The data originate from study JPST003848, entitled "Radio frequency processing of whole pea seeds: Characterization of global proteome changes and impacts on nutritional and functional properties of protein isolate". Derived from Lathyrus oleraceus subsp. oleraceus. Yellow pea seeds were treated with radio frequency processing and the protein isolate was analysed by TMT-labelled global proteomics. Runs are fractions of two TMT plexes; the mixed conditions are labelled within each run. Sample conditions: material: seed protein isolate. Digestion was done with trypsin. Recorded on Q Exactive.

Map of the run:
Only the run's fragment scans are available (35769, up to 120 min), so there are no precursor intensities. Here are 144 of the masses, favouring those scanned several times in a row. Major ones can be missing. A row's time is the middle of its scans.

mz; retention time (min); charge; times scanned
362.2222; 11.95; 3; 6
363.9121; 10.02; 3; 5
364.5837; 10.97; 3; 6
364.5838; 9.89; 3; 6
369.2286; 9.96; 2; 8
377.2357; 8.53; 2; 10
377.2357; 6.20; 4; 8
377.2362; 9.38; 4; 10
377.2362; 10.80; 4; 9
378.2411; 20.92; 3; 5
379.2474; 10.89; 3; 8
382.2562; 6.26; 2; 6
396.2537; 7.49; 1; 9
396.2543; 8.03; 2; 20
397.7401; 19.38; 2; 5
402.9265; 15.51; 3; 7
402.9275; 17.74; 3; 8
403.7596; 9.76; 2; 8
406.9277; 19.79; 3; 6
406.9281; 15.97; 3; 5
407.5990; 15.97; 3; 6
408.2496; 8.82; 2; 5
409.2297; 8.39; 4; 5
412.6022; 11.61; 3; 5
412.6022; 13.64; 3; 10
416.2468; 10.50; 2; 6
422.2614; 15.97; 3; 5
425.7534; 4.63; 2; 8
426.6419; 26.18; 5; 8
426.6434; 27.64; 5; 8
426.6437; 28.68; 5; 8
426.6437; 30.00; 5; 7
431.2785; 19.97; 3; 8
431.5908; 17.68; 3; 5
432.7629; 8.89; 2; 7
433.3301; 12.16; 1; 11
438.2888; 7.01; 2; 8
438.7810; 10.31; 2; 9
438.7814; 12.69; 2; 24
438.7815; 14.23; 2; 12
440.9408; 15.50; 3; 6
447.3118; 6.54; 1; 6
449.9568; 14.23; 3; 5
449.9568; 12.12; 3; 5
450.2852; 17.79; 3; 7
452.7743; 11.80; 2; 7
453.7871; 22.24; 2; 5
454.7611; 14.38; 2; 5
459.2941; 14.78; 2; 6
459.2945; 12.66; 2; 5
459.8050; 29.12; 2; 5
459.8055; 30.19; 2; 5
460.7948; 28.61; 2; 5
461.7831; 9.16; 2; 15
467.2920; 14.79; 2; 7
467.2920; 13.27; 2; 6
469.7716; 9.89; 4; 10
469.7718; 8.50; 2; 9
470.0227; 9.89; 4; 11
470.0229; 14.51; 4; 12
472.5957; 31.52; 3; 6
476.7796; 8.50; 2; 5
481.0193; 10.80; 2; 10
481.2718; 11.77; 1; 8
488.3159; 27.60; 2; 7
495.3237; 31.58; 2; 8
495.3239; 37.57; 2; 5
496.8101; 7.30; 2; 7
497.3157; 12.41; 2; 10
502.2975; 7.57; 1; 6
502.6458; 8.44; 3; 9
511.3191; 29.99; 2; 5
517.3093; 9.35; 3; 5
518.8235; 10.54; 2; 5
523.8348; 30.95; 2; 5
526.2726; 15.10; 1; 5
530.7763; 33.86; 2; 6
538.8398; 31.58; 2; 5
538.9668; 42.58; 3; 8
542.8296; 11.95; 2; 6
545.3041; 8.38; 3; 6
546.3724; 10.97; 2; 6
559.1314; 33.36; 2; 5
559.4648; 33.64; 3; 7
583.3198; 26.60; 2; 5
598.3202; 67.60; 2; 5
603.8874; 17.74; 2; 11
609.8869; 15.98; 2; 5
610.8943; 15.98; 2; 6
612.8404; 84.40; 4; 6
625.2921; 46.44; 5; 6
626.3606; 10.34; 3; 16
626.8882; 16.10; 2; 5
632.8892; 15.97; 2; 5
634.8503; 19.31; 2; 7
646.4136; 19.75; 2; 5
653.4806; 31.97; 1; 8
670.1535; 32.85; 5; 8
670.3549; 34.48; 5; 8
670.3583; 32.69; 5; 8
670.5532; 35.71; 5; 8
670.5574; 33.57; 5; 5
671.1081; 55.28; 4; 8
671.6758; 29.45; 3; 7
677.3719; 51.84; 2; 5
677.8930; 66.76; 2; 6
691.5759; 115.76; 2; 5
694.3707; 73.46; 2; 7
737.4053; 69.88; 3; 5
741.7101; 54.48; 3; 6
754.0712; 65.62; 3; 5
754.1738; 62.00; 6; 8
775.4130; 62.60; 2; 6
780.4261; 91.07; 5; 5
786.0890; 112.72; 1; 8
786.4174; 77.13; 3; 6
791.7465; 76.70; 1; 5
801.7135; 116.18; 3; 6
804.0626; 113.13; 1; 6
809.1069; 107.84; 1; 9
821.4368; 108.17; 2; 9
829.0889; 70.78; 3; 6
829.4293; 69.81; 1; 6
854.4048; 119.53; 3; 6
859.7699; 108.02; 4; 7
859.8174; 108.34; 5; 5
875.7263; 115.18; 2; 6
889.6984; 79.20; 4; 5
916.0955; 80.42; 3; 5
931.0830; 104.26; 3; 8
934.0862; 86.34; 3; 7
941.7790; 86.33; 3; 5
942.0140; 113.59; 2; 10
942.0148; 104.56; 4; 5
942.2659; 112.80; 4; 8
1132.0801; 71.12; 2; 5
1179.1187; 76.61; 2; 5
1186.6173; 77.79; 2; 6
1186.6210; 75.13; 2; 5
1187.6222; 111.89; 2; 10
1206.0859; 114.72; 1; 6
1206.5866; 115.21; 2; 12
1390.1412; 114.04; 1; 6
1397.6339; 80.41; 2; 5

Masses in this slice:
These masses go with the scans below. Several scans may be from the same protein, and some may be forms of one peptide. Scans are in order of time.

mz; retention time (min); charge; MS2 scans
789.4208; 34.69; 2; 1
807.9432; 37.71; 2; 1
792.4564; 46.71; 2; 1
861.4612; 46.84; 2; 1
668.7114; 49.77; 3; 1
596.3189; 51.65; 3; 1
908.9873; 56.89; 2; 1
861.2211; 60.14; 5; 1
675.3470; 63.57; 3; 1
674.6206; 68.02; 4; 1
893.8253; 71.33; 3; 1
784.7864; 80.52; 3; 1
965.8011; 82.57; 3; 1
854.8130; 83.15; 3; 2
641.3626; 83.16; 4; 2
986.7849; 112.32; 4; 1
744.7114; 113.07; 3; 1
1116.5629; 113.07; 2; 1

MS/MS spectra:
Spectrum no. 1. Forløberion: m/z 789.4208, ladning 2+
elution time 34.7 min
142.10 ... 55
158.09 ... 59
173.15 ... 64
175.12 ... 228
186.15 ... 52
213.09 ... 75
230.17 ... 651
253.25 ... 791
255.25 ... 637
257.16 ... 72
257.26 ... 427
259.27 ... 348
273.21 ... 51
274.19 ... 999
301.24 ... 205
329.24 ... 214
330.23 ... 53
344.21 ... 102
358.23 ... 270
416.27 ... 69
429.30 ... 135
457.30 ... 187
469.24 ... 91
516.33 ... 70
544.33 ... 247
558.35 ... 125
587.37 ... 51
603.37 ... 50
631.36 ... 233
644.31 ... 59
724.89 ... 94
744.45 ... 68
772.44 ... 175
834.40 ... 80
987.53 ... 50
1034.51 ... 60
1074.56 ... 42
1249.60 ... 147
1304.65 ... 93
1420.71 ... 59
Likeliest peptide: [+229.1629]-VSQSISSSSPDVR [secure, 99%]
Marked peaks: 274.19 is y2, 230.17 is tag ion, 544.33 is b3, 631.36 is b4, 175.12 is y1, 329.24 is b1, 301.24 is a1, 1249.60 is y12, 1304.65 is b11, 469.24 is y4-17, 834.40 is y8, 213.09 is internal PD, 257.16 is y2-17, 516.33 is a3, 416.27 is b2, 744.45 is b5, 1034.51 is y10, 158.09 is y1-17, 603.37 is a4, 987.53 is b8-18, 1074.56 is b9-18

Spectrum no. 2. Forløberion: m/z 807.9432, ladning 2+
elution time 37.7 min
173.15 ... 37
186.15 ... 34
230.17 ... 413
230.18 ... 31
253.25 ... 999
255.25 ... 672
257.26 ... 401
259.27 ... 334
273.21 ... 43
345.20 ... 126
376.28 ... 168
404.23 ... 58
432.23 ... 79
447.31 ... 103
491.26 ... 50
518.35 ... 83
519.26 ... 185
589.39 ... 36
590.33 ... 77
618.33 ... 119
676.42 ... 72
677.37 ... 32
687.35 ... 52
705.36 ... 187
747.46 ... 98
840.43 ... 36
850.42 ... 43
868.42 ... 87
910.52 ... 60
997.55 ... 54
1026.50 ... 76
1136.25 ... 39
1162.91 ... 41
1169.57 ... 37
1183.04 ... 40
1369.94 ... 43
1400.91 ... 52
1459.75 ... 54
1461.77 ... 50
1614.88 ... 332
Likeliest peptide: [+229.1629]-DSSVSYASAAAK[+229.1629] [secure, 99%]
Marked peaks: 230.17 is tag ion, 1614.88 is parent, 705.36 is b5, 519.26 is b3, 376.28 is y1, 345.20 is b1, 618.33 is b4, 447.31 is y2, 747.46 is y6, 868.42 is b6, 518.35 is y3, 432.23 is b2, 590.33 is a4, 1026.50 is b8, 676.42 is y5, 910.52 is y7, 404.23 is a2, 997.55 is y8, 687.35 is b5-18, 491.26 is a3, 850.42 is b6-18, 589.39 is y4, 840.43 is a6, 677.37 is a5

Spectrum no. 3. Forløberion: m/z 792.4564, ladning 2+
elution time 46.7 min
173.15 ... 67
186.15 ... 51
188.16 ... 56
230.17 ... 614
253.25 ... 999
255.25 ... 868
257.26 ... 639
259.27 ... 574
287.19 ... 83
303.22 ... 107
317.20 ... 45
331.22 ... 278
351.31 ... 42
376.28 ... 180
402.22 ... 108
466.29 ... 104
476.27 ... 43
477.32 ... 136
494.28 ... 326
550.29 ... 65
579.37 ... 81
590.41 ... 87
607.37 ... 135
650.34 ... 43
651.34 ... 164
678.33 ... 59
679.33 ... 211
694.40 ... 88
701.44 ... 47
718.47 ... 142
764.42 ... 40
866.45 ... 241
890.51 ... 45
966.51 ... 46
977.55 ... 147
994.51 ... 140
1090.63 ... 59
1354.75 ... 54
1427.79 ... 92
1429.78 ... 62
Likeliest peptide: [+229.1629]-TYISGDQLTK[+229.1629] [secure, 99%]
Marked peaks: 230.17 is tag ion, 494.28 is b2, 331.22 is b1, 866.45 is b6, 376.28 is y1, 977.55 is y7, 718.47 is y4, 994.51 is b7, 477.32 is y2, 607.37 is b3, 303.22 is a1, 466.29 is a2, 694.40 is b4, 590.41 is y3, 579.37 is a3, 1090.63 is y8, 701.44 is y4-17, 966.51 is a7, 890.51 is y6, 476.27 is b2-18

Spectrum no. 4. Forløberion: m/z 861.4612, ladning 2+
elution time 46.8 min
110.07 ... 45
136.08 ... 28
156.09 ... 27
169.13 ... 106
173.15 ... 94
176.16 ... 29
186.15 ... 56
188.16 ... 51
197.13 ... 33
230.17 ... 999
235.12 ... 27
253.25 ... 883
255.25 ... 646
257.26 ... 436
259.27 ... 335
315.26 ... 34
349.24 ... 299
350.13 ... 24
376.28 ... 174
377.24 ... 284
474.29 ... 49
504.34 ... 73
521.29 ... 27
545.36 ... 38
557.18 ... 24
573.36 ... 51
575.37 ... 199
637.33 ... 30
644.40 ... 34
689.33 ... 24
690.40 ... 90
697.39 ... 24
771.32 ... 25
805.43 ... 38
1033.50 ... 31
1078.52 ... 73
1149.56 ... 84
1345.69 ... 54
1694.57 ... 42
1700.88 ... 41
Likeliest peptide: [+229.1629]-FPVAGSEDDAQK[+229.1629] [secure, 99%]
Marked peaks: 230.17 is tag ion, 349.24 is a1, 377.24 is b1, 575.37 is y3, 376.28 is y1, 690.40 is y4, 1149.56 is y9, 504.34 is y2, 1078.52 is y8, 1345.69 is y11, 573.36 is b3, 474.29 is b2, 805.43 is y5, 545.36 is a3, 644.40 is b4

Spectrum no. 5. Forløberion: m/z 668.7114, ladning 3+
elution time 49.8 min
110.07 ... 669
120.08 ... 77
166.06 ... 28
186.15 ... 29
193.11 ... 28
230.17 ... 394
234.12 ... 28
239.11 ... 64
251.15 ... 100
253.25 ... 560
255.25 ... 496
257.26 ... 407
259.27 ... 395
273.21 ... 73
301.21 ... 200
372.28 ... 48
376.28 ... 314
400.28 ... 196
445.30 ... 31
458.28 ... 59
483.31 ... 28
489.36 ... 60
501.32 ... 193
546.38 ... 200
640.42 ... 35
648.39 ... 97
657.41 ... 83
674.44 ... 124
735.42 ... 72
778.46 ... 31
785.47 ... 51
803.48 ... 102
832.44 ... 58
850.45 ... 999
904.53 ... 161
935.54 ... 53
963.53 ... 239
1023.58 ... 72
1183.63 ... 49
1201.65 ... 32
Likeliest peptide: [+229.1629]-AVTFSDLHTEQGIK[+229.1629] [secure, 99%]
Marked peaks: 850.45 is b6, 110.07 is imm(H), 230.17 is tag ion, 376.28 is y1, 963.53 is b7, 546.38 is y3, 301.21 is b1, 400.28 is b2, 501.32 is b3, 904.53 is y6, 674.44 is y4, 803.48 is y5, 251.15 is internal LH, 648.39 is b4, 657.41 is y4-17, 120.08 is imm(F), 273.21 is a1, 1023.58 is y7-18, 735.42 is b5, 239.11 is internal HT, 489.36 is y2, 832.44 is b6-18, 935.54 is a7, 785.47 is y5-18, 1183.63 is b9-18, 372.28 is a2, 1201.65 is b9, 483.31 is b3-18

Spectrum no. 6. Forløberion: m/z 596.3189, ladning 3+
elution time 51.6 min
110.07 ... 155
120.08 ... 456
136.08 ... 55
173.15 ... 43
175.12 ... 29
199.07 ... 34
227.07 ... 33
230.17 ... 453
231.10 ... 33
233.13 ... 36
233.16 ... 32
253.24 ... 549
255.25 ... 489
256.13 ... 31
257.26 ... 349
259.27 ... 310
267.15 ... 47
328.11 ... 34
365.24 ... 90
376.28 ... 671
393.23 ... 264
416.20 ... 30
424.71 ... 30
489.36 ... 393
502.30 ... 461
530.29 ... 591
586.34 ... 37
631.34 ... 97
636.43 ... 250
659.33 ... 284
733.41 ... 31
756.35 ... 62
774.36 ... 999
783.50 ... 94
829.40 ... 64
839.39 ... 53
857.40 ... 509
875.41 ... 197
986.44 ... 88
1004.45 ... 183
Likeliest peptide: [+229.1629]-YHEDTEFFIK[+229.1629] [secure, 99%]
Marked peaks: 774.36 is b4, 376.28 is y1, 530.29 is b2, 857.40 is b5-18, 502.30 is a2, 120.08 is imm(F), 230.17 is tag ion, 489.36 is y2, 659.33 is b3, 393.23 is b1, 636.43 is y3, 875.41 is b5, 1004.45 is b6, 110.07 is imm(H), 631.34 is a3, 783.50 is y4, 365.24 is a1, 986.44 is b6-18, 756.35 is b4-18, 136.08 is imm(Y), 231.10 is internal TE

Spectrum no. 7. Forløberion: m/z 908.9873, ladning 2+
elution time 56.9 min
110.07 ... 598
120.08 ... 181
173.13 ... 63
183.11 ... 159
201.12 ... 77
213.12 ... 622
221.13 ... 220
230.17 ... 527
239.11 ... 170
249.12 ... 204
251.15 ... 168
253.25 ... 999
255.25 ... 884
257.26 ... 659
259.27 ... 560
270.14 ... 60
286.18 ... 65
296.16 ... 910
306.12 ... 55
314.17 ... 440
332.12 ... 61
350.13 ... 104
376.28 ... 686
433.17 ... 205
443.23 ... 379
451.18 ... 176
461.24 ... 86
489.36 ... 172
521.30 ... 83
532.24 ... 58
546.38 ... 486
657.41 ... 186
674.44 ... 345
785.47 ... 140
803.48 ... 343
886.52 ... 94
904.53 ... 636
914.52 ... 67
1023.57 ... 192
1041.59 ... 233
Relative to scan 5, the neutral mass is about 187.15 Da lighter. Shared peaks include scan 5's y1, y2, y3, y4, y5 and y6. Shifted by that mass: scan 5's b2 to 213.12, b3 to 314.17, b4 to 461.24.
Likeliest peptide: [+42.0106]-AVTFSDLHTEQGIK[+229.1629] [secure, 99%]
Marked peaks: 296.16 is b3-18, 376.28 is y1, 904.53 is y6, 213.12 is b2, 110.07 is imm(H), 230.17 is tag ion, 546.38 is y3, 314.17 is b3, 443.23 is b4-18, 674.44 is y4, 803.48 is y5, 1041.59 is y7, 221.13 is internal TF-28, 249.12 is internal TF, 1023.57 is y7-18, 657.41 is y4-17, 120.08 is imm(F), 451.18 is internal TFSD, 489.36 is y2, 239.11 is internal HT, 251.15 is internal LH, 183.11 is internal VT-18, 785.47 is y5-18, 886.52 is y6-18, 461.24 is b4, 521.30 is y7^2, 201.12 is internal VT, 286.18 is a3, 173.13 is internal VT-28

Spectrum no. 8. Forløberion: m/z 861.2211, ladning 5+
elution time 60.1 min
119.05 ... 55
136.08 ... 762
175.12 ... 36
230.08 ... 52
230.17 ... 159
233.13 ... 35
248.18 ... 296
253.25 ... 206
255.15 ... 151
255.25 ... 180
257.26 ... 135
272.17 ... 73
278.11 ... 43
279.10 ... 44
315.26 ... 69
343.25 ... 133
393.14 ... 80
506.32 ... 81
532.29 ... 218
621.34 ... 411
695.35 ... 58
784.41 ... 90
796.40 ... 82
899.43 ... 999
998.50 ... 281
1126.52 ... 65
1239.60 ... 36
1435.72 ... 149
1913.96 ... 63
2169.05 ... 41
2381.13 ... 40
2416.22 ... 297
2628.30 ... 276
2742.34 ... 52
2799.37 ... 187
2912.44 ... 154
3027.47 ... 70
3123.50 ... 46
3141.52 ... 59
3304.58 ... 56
Likeliest peptide: unknown

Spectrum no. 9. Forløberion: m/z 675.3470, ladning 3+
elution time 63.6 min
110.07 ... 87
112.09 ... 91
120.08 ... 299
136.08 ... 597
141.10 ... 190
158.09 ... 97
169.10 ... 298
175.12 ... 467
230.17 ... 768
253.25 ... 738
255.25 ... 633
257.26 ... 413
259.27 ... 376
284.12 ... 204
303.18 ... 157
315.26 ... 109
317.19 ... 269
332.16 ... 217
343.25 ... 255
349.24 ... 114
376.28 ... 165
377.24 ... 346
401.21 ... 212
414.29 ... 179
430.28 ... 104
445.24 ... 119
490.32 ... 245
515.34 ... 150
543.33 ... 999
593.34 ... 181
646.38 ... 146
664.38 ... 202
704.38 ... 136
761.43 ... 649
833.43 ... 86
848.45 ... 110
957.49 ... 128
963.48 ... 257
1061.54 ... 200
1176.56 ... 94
Likeliest peptide: [+229.1629]-FIWGDDVEEFRPER [probable, 90%]
Marked peaks: 230.17 is tag ion, 175.12 is y1, 377.24 is b1, 120.08 is imm(F), 963.48 is b6, 490.32 is b2, 401.21 is y3, 1061.54 is y8, 704.38 is y5, 349.24 is a1, 848.45 is b5, 158.09 is y1-17, 1176.56 is y9, 112.09 is imm(R-17), 833.43 is y6
Looks chimeric with: [+229.1629]-LAEMPADSGYPAYLAAR [z=3] - 317.19 is y3, 414.29 is b2, 430.28 is y4, 543.33 is b3, 593.34 is y5, 664.38 is y6, 761.43 is y7, 957.49 is b7

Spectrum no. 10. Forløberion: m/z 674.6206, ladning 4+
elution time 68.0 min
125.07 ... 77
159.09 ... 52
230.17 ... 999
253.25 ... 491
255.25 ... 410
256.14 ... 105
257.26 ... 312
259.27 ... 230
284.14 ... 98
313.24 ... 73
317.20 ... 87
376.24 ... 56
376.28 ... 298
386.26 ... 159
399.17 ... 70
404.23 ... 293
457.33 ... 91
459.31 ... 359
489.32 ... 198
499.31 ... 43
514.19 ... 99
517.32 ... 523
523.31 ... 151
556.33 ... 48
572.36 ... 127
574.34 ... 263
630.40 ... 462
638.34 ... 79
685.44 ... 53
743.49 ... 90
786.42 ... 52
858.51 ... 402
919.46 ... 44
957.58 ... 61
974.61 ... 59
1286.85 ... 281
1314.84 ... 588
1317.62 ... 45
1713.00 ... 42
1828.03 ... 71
Likeliest peptide: [+229.1629]-SSILLDVK[+229.1629]PWDDETDM[+15.9949]K[+229.1629] [secure, 99%]
Marked peaks: 230.17 is tag ion, 1314.84 is b8, 517.32 is b3, 630.40 is b4, 858.51 is b6, 459.31 is y2-64, 376.28 is y1, 404.23 is b2, 1286.85 is a8, 574.34 is y3-64, 489.32 is a3, 523.31 is y2, 572.36 is internal DVK[+229.1629], 256.14 is internal PW-28, 514.19 is internal PWDD, 284.14 is internal PW, 457.33 is internal VK[+229.1629], 743.49 is b5, 317.20 is b1, 638.34 is y3, 1828.03 is b12, 399.17 is internal PWD, 957.58 is b7, 376.24 is a2, 685.44 is internal LDVK[+229.1629], 159.09 is imm(W), 1317.62 is y9-64, 919.46 is y6-64, 499.31 is b3-18, 1713.00 is b11

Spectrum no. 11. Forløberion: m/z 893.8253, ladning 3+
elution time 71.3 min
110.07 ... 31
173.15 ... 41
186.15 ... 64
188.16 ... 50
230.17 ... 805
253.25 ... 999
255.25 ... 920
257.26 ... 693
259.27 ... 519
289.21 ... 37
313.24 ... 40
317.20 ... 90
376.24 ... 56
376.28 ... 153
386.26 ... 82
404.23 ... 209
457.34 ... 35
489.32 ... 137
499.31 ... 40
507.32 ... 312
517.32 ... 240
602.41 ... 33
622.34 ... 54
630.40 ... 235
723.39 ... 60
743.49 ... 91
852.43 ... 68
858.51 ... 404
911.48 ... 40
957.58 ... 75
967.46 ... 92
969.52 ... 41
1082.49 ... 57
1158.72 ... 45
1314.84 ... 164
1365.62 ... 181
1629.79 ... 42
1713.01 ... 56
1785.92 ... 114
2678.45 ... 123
Compared with scan 10, the neutral mass is about 16.00 Da lighter. Shared peaks include that scan's b3, b4, b5, b6, b7, b8, b11 and y1. Moved by the same mass: that scan's y2 to 507.32, y3 to 622.34.
Likeliest peptide: [+229.1629]-SSILLDVK[+229.1629]PWDDETDMK[+229.1629] [secure, 99%]
Marked peaks: 230.17 is tag ion, 858.51 is b6, 507.32 is y2, 517.32 is b3, 630.40 is b4, 404.23 is b2, 1365.62 is y9, 1314.84 is b8, 376.28 is y1, 489.32 is a3, 967.46 is y6, 743.49 is b5, 317.20 is b1, 957.58 is b7, 852.43 is y5, 723.39 is y4, 1082.49 is y7, 376.24 is a2, 1713.01 is b11, 622.34 is y3, 499.31 is b3-18, 911.48 is y11^2, 289.21 is a1, 602.41 is a4

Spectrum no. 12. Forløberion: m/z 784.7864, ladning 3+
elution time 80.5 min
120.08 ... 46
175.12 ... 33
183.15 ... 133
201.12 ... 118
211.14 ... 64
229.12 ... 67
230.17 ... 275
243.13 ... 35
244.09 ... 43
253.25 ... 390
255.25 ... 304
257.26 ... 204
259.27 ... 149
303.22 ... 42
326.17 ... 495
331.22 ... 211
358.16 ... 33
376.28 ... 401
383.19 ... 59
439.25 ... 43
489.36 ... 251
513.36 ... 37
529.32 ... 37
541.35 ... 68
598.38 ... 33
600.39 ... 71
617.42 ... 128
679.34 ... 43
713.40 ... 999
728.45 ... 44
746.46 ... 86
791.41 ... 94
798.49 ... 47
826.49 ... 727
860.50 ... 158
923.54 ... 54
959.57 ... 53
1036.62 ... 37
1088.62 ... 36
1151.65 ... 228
Likeliest peptide: [+229.1629]-TPIGDLPIDLEVNEQLK[+229.1629] [secure, 99%]
Marked peaks: 713.40 is b5, 826.49 is b6, 326.17 is internal DLP, 376.28 is y1, 230.17 is tag ion, 489.36 is y2, 1151.65 is b9, 331.22 is b1, 860.50 is y5, 183.15 is internal PI-28, 617.42 is y3, 201.12 is internal DL-28, 746.46 is y4, 600.39 is y3-17, 541.35 is b3, 229.12 is internal DL, 211.14 is internal PI, 383.19 is internal PIGD, 923.54 is b7, 959.57 is y6, 798.49 is a6, 728.45 is y4-18, 439.25 is internal DLPI, 244.09 is internal NE, 303.22 is a1, 513.36 is a3, 1036.62 is b8, 1088.62 is y7, 243.13 is internal LE, 358.16 is internal DLE, 598.38 is b4

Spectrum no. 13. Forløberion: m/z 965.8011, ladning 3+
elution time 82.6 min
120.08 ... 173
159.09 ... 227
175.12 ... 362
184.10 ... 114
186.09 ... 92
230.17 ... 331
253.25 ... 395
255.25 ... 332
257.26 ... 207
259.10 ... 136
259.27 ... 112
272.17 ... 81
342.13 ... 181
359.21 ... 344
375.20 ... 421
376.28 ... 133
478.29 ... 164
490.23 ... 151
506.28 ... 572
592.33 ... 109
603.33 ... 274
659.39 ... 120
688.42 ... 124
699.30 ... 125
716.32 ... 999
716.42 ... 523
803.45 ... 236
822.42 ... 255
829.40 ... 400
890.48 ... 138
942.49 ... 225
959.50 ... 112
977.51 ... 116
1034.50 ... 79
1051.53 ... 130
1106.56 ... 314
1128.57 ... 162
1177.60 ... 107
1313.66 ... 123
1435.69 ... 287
Likeliest peptide: [+229.1629]-EFPISSSEASNGFGQWLLPEDAER [probable, 90%]
Marked peaks: 716.32 is y6, 506.28 is b2, 716.42 is b4, 375.20 is y3, 829.40 is y7, 175.12 is y1, 359.21 is b1, 230.17 is tag ion, 1106.56 is b8, 1435.69 is b12, 603.33 is b3, 803.45 is b5, 159.09 is imm(W), 942.49 is y8, 342.13 is internal PED, 120.08 is imm(F), 478.29 is a2, 1128.57 is y9, 490.23 is y4, 890.48 is b6, 259.10 is internal SNG, 699.30 is y6-17, 688.42 is a4, 1313.66 is y11, 977.51 is b7, 959.50 is b7-18, 186.09 is internal GQ

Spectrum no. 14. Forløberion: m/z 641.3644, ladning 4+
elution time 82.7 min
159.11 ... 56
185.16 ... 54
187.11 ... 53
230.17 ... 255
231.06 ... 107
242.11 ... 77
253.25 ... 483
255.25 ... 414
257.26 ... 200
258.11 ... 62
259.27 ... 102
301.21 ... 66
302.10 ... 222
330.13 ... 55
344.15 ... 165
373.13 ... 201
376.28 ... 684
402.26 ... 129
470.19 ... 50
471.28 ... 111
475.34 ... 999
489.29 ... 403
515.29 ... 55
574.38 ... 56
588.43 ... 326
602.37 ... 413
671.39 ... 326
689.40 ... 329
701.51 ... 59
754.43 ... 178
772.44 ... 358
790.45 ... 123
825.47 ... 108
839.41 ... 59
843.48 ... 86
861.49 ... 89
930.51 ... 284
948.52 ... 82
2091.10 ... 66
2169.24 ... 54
Likeliest peptide: [+229.1629]-ATSLSTASVDDAAVIDDLIVK[+229.1629] [secure, 99%]
Marked peaks: 475.34 is y2, 376.28 is y1, 602.37 is b4, 489.29 is b3, 772.44 is b6-18, 689.40 is b5, 588.43 is y3, 671.39 is b5-18, 930.51 is b8-18, 230.17 is tag ion, 302.10 is internal DDA, 373.13 is internal DDAA, 344.15 is internal IDD, 402.26 is b2, 790.45 is b6, 471.28 is b3-18, 231.06 is internal DD, 861.49 is b7, 843.48 is b7-18, 948.52 is b8, 301.21 is b1, 258.11 is internal DAA, 701.51 is y4, 159.11 is internal SV-28, 574.38 is a4, 330.13 is internal VDD, 187.11 is internal SV

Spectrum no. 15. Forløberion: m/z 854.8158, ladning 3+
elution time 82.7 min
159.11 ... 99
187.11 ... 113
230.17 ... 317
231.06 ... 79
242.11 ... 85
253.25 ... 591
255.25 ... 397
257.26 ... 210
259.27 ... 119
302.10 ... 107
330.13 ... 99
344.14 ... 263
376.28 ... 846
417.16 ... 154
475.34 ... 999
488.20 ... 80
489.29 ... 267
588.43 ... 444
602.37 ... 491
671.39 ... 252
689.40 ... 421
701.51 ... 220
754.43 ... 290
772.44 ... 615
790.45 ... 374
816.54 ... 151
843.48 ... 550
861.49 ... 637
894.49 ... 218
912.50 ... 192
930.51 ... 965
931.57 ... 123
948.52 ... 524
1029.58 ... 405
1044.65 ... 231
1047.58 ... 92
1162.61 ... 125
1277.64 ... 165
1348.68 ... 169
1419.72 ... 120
Same neutral mass as scan 14, in a different charge state and at about the same time. The peaks in common include that scan's b5, b6, b7, b8, y1, y2, y3 and y4.
Likeliest peptide: [+229.1629]-ATSLSTASVDDAAVIDDLIVK[+229.1629] [secure, 99%]
Marked peaks: 475.34 is y2, 930.51 is b8-18, 376.28 is y1, 861.49 is b7, 772.44 is b6-18, 843.48 is b7-18, 948.52 is b8, 602.37 is b4, 588.43 is y3, 689.40 is b5, 1029.58 is b9-18, 790.45 is b6, 230.17 is tag ion, 489.29 is b3, 344.14 is internal IDD, 671.39 is b5-18, 1044.65 is y7, 701.51 is y4, 1348.68 is b12, 1277.64 is b11, 417.16 is internal SVDD, 816.54 is y5, 1162.61 is b10, 931.57 is y6, 1419.72 is b13, 187.11 is internal SV, 302.10 is internal DDA, 159.11 is internal SV-28, 330.13 is internal VDD, 1047.58 is b9, 231.06 is internal DD

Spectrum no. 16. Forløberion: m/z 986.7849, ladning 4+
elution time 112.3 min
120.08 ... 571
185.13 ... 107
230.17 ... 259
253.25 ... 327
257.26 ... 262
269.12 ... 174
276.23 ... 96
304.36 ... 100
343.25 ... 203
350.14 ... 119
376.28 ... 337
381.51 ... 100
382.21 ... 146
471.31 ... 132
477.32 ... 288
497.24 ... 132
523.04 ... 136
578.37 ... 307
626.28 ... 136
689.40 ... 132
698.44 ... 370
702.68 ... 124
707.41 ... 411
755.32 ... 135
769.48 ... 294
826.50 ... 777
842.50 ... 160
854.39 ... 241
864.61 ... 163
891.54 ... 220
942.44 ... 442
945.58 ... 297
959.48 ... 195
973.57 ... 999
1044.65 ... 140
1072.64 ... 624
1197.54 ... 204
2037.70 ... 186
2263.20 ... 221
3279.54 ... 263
Likeliest peptide: [+229.1629]-IQGIGAGFVPGNLDEEVVDEVIAISSDVAIETTK[+229.1629] [probable, 90%]
Marked peaks: 973.57 is b8, 826.50 is b7, 1072.64 is b9, 120.08 is imm(F), 707.41 is y4, 698.44 is b5, 376.28 is y1, 578.37 is y3, 769.48 is b6, 477.32 is y2, 230.17 is tag ion, 891.54 is y6, 343.25 is b1, 269.12 is internal PGN, 382.21 is internal PGNL, 626.28 is internal PGNLDE, 497.24 is internal PGNLD, 471.31 is b2, 689.40 is y4-18, 185.13 is internal IA

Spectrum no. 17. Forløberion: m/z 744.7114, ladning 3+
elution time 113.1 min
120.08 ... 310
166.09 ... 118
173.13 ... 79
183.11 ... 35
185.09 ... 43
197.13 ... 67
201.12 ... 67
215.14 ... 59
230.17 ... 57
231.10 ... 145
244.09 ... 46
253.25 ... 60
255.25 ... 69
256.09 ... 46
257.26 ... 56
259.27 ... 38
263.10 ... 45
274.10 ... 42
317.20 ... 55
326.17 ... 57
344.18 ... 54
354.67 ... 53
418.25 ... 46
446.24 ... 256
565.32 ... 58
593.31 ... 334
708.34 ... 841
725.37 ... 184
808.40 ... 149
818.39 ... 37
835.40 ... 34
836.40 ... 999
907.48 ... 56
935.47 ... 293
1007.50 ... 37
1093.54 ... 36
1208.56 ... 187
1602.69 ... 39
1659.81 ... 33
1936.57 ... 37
Likeliest peptide: [+229.1629]-SEFDQVASDITELTTSLF [secure, 99%]
Marked peaks: 836.40 is b5, 708.34 is b4, 593.31 is b3, 120.08 is imm(F), 935.47 is b6, 446.24 is b2, 1208.56 is b9, 808.40 is a5, 231.10 is internal TE, 166.09 is y1, 173.13 is internal SL-28, 197.13 is internal IT-18, 201.12 is internal SL, 215.14 is internal IT, 565.32 is a3, 326.17 is internal ITE-18, 230.17 is tag ion, 317.20 is b1, 344.18 is internal ITE, 244.09 is internal DQ, 256.09 is internal ASD-18, 418.25 is a2, 263.10 is internal FD, 274.10 is internal ASD, 818.39 is b5-18, 1093.54 is b8, 183.11 is internal SL-18

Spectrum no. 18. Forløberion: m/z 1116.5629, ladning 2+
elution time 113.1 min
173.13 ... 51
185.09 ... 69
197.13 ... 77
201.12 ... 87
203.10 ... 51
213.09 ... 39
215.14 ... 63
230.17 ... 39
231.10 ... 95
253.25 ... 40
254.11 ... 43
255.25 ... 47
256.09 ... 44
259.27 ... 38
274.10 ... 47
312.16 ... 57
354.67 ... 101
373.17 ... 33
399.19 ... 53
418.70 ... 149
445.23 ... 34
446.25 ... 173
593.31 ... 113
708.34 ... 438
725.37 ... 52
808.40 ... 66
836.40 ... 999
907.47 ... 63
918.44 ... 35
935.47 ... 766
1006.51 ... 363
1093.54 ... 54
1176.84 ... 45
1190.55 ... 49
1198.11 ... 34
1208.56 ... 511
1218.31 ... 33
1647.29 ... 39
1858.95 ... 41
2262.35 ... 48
The same neutral mass as scan 17, at another charge and at about the same time. The peaks in common include scan 17's b2, b3, b4, b5, b6, b8 and b9.
Likeliest peptide: [+229.1629]-SEFDQVASDITELTTSLF [probable, 90%]
Marked peaks: 836.40 is b5, 935.47 is b6, 1208.56 is b9, 708.34 is b4, 1006.51 is b7, 446.25 is b2, 593.31 is b3, 231.10 is internal TE, 201.12 is internal SL, 197.13 is internal IT-18, 185.09 is internal TT-18, 808.40 is a5, 215.14 is internal IT, 907.47 is a6, 1093.54 is b8, 173.13 is internal SL-28, 203.10 is internal TT, 1190.55 is b9-18, 274.10 is internal ASD, 256.09 is internal ASD-18, 213.09 is internal TE-18, 230.17 is tag ion, 918.44 is b6-17, 445.23 is internal TELT, 373.17 is internal VASD

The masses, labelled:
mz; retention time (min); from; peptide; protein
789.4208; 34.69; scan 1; [+229.1629]-VSQSISSSSPDVR; Cupin type-2 domain-containing protein (A0A9D4XPH6)
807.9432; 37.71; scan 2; [+229.1629]-DSSVSYASAAAK[+229.1629]; Protein MEMO1 (A0A9D5A4B0)
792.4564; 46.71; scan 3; [+229.1629]-TYISGDQLTK[+229.1629]; Translation elongation factor EF1B beta/delta subunit guanine nucleotide exchange domain-containing protein (A0A9D4Y628)
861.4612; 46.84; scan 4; [+229.1629]-FPVAGSEDDAQK[+229.1629]; E1 ubiquitin-activating enzyme (A0A9D4YDA1)
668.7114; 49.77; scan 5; [+229.1629]-AVTFSDLHTEQGIK[+229.1629]; Translation elongation factor EF1B beta/delta subunit guanine nucleotide exchange domain-containing protein (A0A9D4Y628)
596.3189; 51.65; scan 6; [+229.1629]-YHEDTEFFIK[+229.1629]; Cupin type-2 domain-containing protein (A0A9D4XPH6)
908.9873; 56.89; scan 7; [+42.0106]-AVTFSDLHTEQGIK[+229.1629]; Translation elongation factor EF1B beta/delta subunit guanine nucleotide exchange domain-containing protein (A0A9D4Y628)
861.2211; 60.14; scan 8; not assigned; -
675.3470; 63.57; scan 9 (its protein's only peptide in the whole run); [+229.1629]-FIWGDDVEEFRPER; Cytochrome P450 (A0A9D4XK08) (rests on one peptide)
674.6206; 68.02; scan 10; [+229.1629]-SSILLDVK[+229.1629]PWDDETDM[+15.9949]K[+229.1629]; Translation elongation factor EF1B beta/delta subunit guanine nucleotide exchange domain-containing protein (A0A9D4Y628)
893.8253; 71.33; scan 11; [+229.1629]-SSILLDVK[+229.1629]PWDDETDMK[+229.1629]; Translation elongation factor EF1B beta/delta subunit guanine nucleotide exchange domain-containing protein (A0A9D4Y628)
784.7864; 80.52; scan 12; [+229.1629]-TPIGDLPIDLEVNEQLK[+229.1629]; Protein MEMO1 (A0A9D5A4B0)
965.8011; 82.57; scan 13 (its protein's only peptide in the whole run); [+229.1629]-EFPISSSEASNGFGQWLLPEDAER; ubiquitinyl hydrolase 1 (A0A9D4W0P8) (rests on one peptide)
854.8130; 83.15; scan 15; [+229.1629]-ATSLSTASVDDAAVIDDLIVK[+229.1629]; E1 ubiquitin-activating enzyme (A0A9D4YDA1)
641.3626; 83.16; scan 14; [+229.1629]-ATSLSTASVDDAAVIDDLIVK[+229.1629]; E1 ubiquitin-activating enzyme (A0A9D4YDA1)
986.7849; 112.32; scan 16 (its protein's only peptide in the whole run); [+229.1629]-IQGIGAGFVPGNLDEEVVDEVIAISSDVAIETTK[+229.1629]; Cysteine synthase (A0A9D4VMZ2) (rests on one peptide)
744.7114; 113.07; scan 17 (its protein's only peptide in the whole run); [+229.1629]-SEFDQVASDITELTTSLF; H/ACA ribonucleoprotein complex subunit 2 (A0A9D5AS49) (rests on one peptide)
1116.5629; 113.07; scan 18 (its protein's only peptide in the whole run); [+229.1629]-SEFDQVASDITELTTSLF; H/ACA ribonucleoprotein complex subunit 2 (A0A9D5AS49) (rests on one peptide)

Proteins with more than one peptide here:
- Scans 1 and 6: 2 peptides of Cupin type-2 domain-containing protein (KIW84_030381, A0A9D4XPH6). These scans cover residues 55-67 and 265-274 of its 302 residues.
- Scans 2 and 12: 2 peptides of Protein MEMO1 (KIW84_060767, A0A9D5A4B0). These scans cover residues 112-128 and 293-304 of its 311 residues.
- Scans 3, 5, 7, 10 and 11: 3 peptides of Translation elongation factor EF1B beta/delta subunit guanine nucleotide exchange domain-containing protein (KIW84_020638, A0A9D4Y628). These scans cover residues 2-15, 25-34 and 136-152 of its 224 residues.
- Scans 4, 14 and 15: 2 peptides of E1 ubiquitin-activating enzyme (KIW84_021777, A0A9D4YDA1). These scans cover residues 402-413 and 870-890 of its 1109 residues.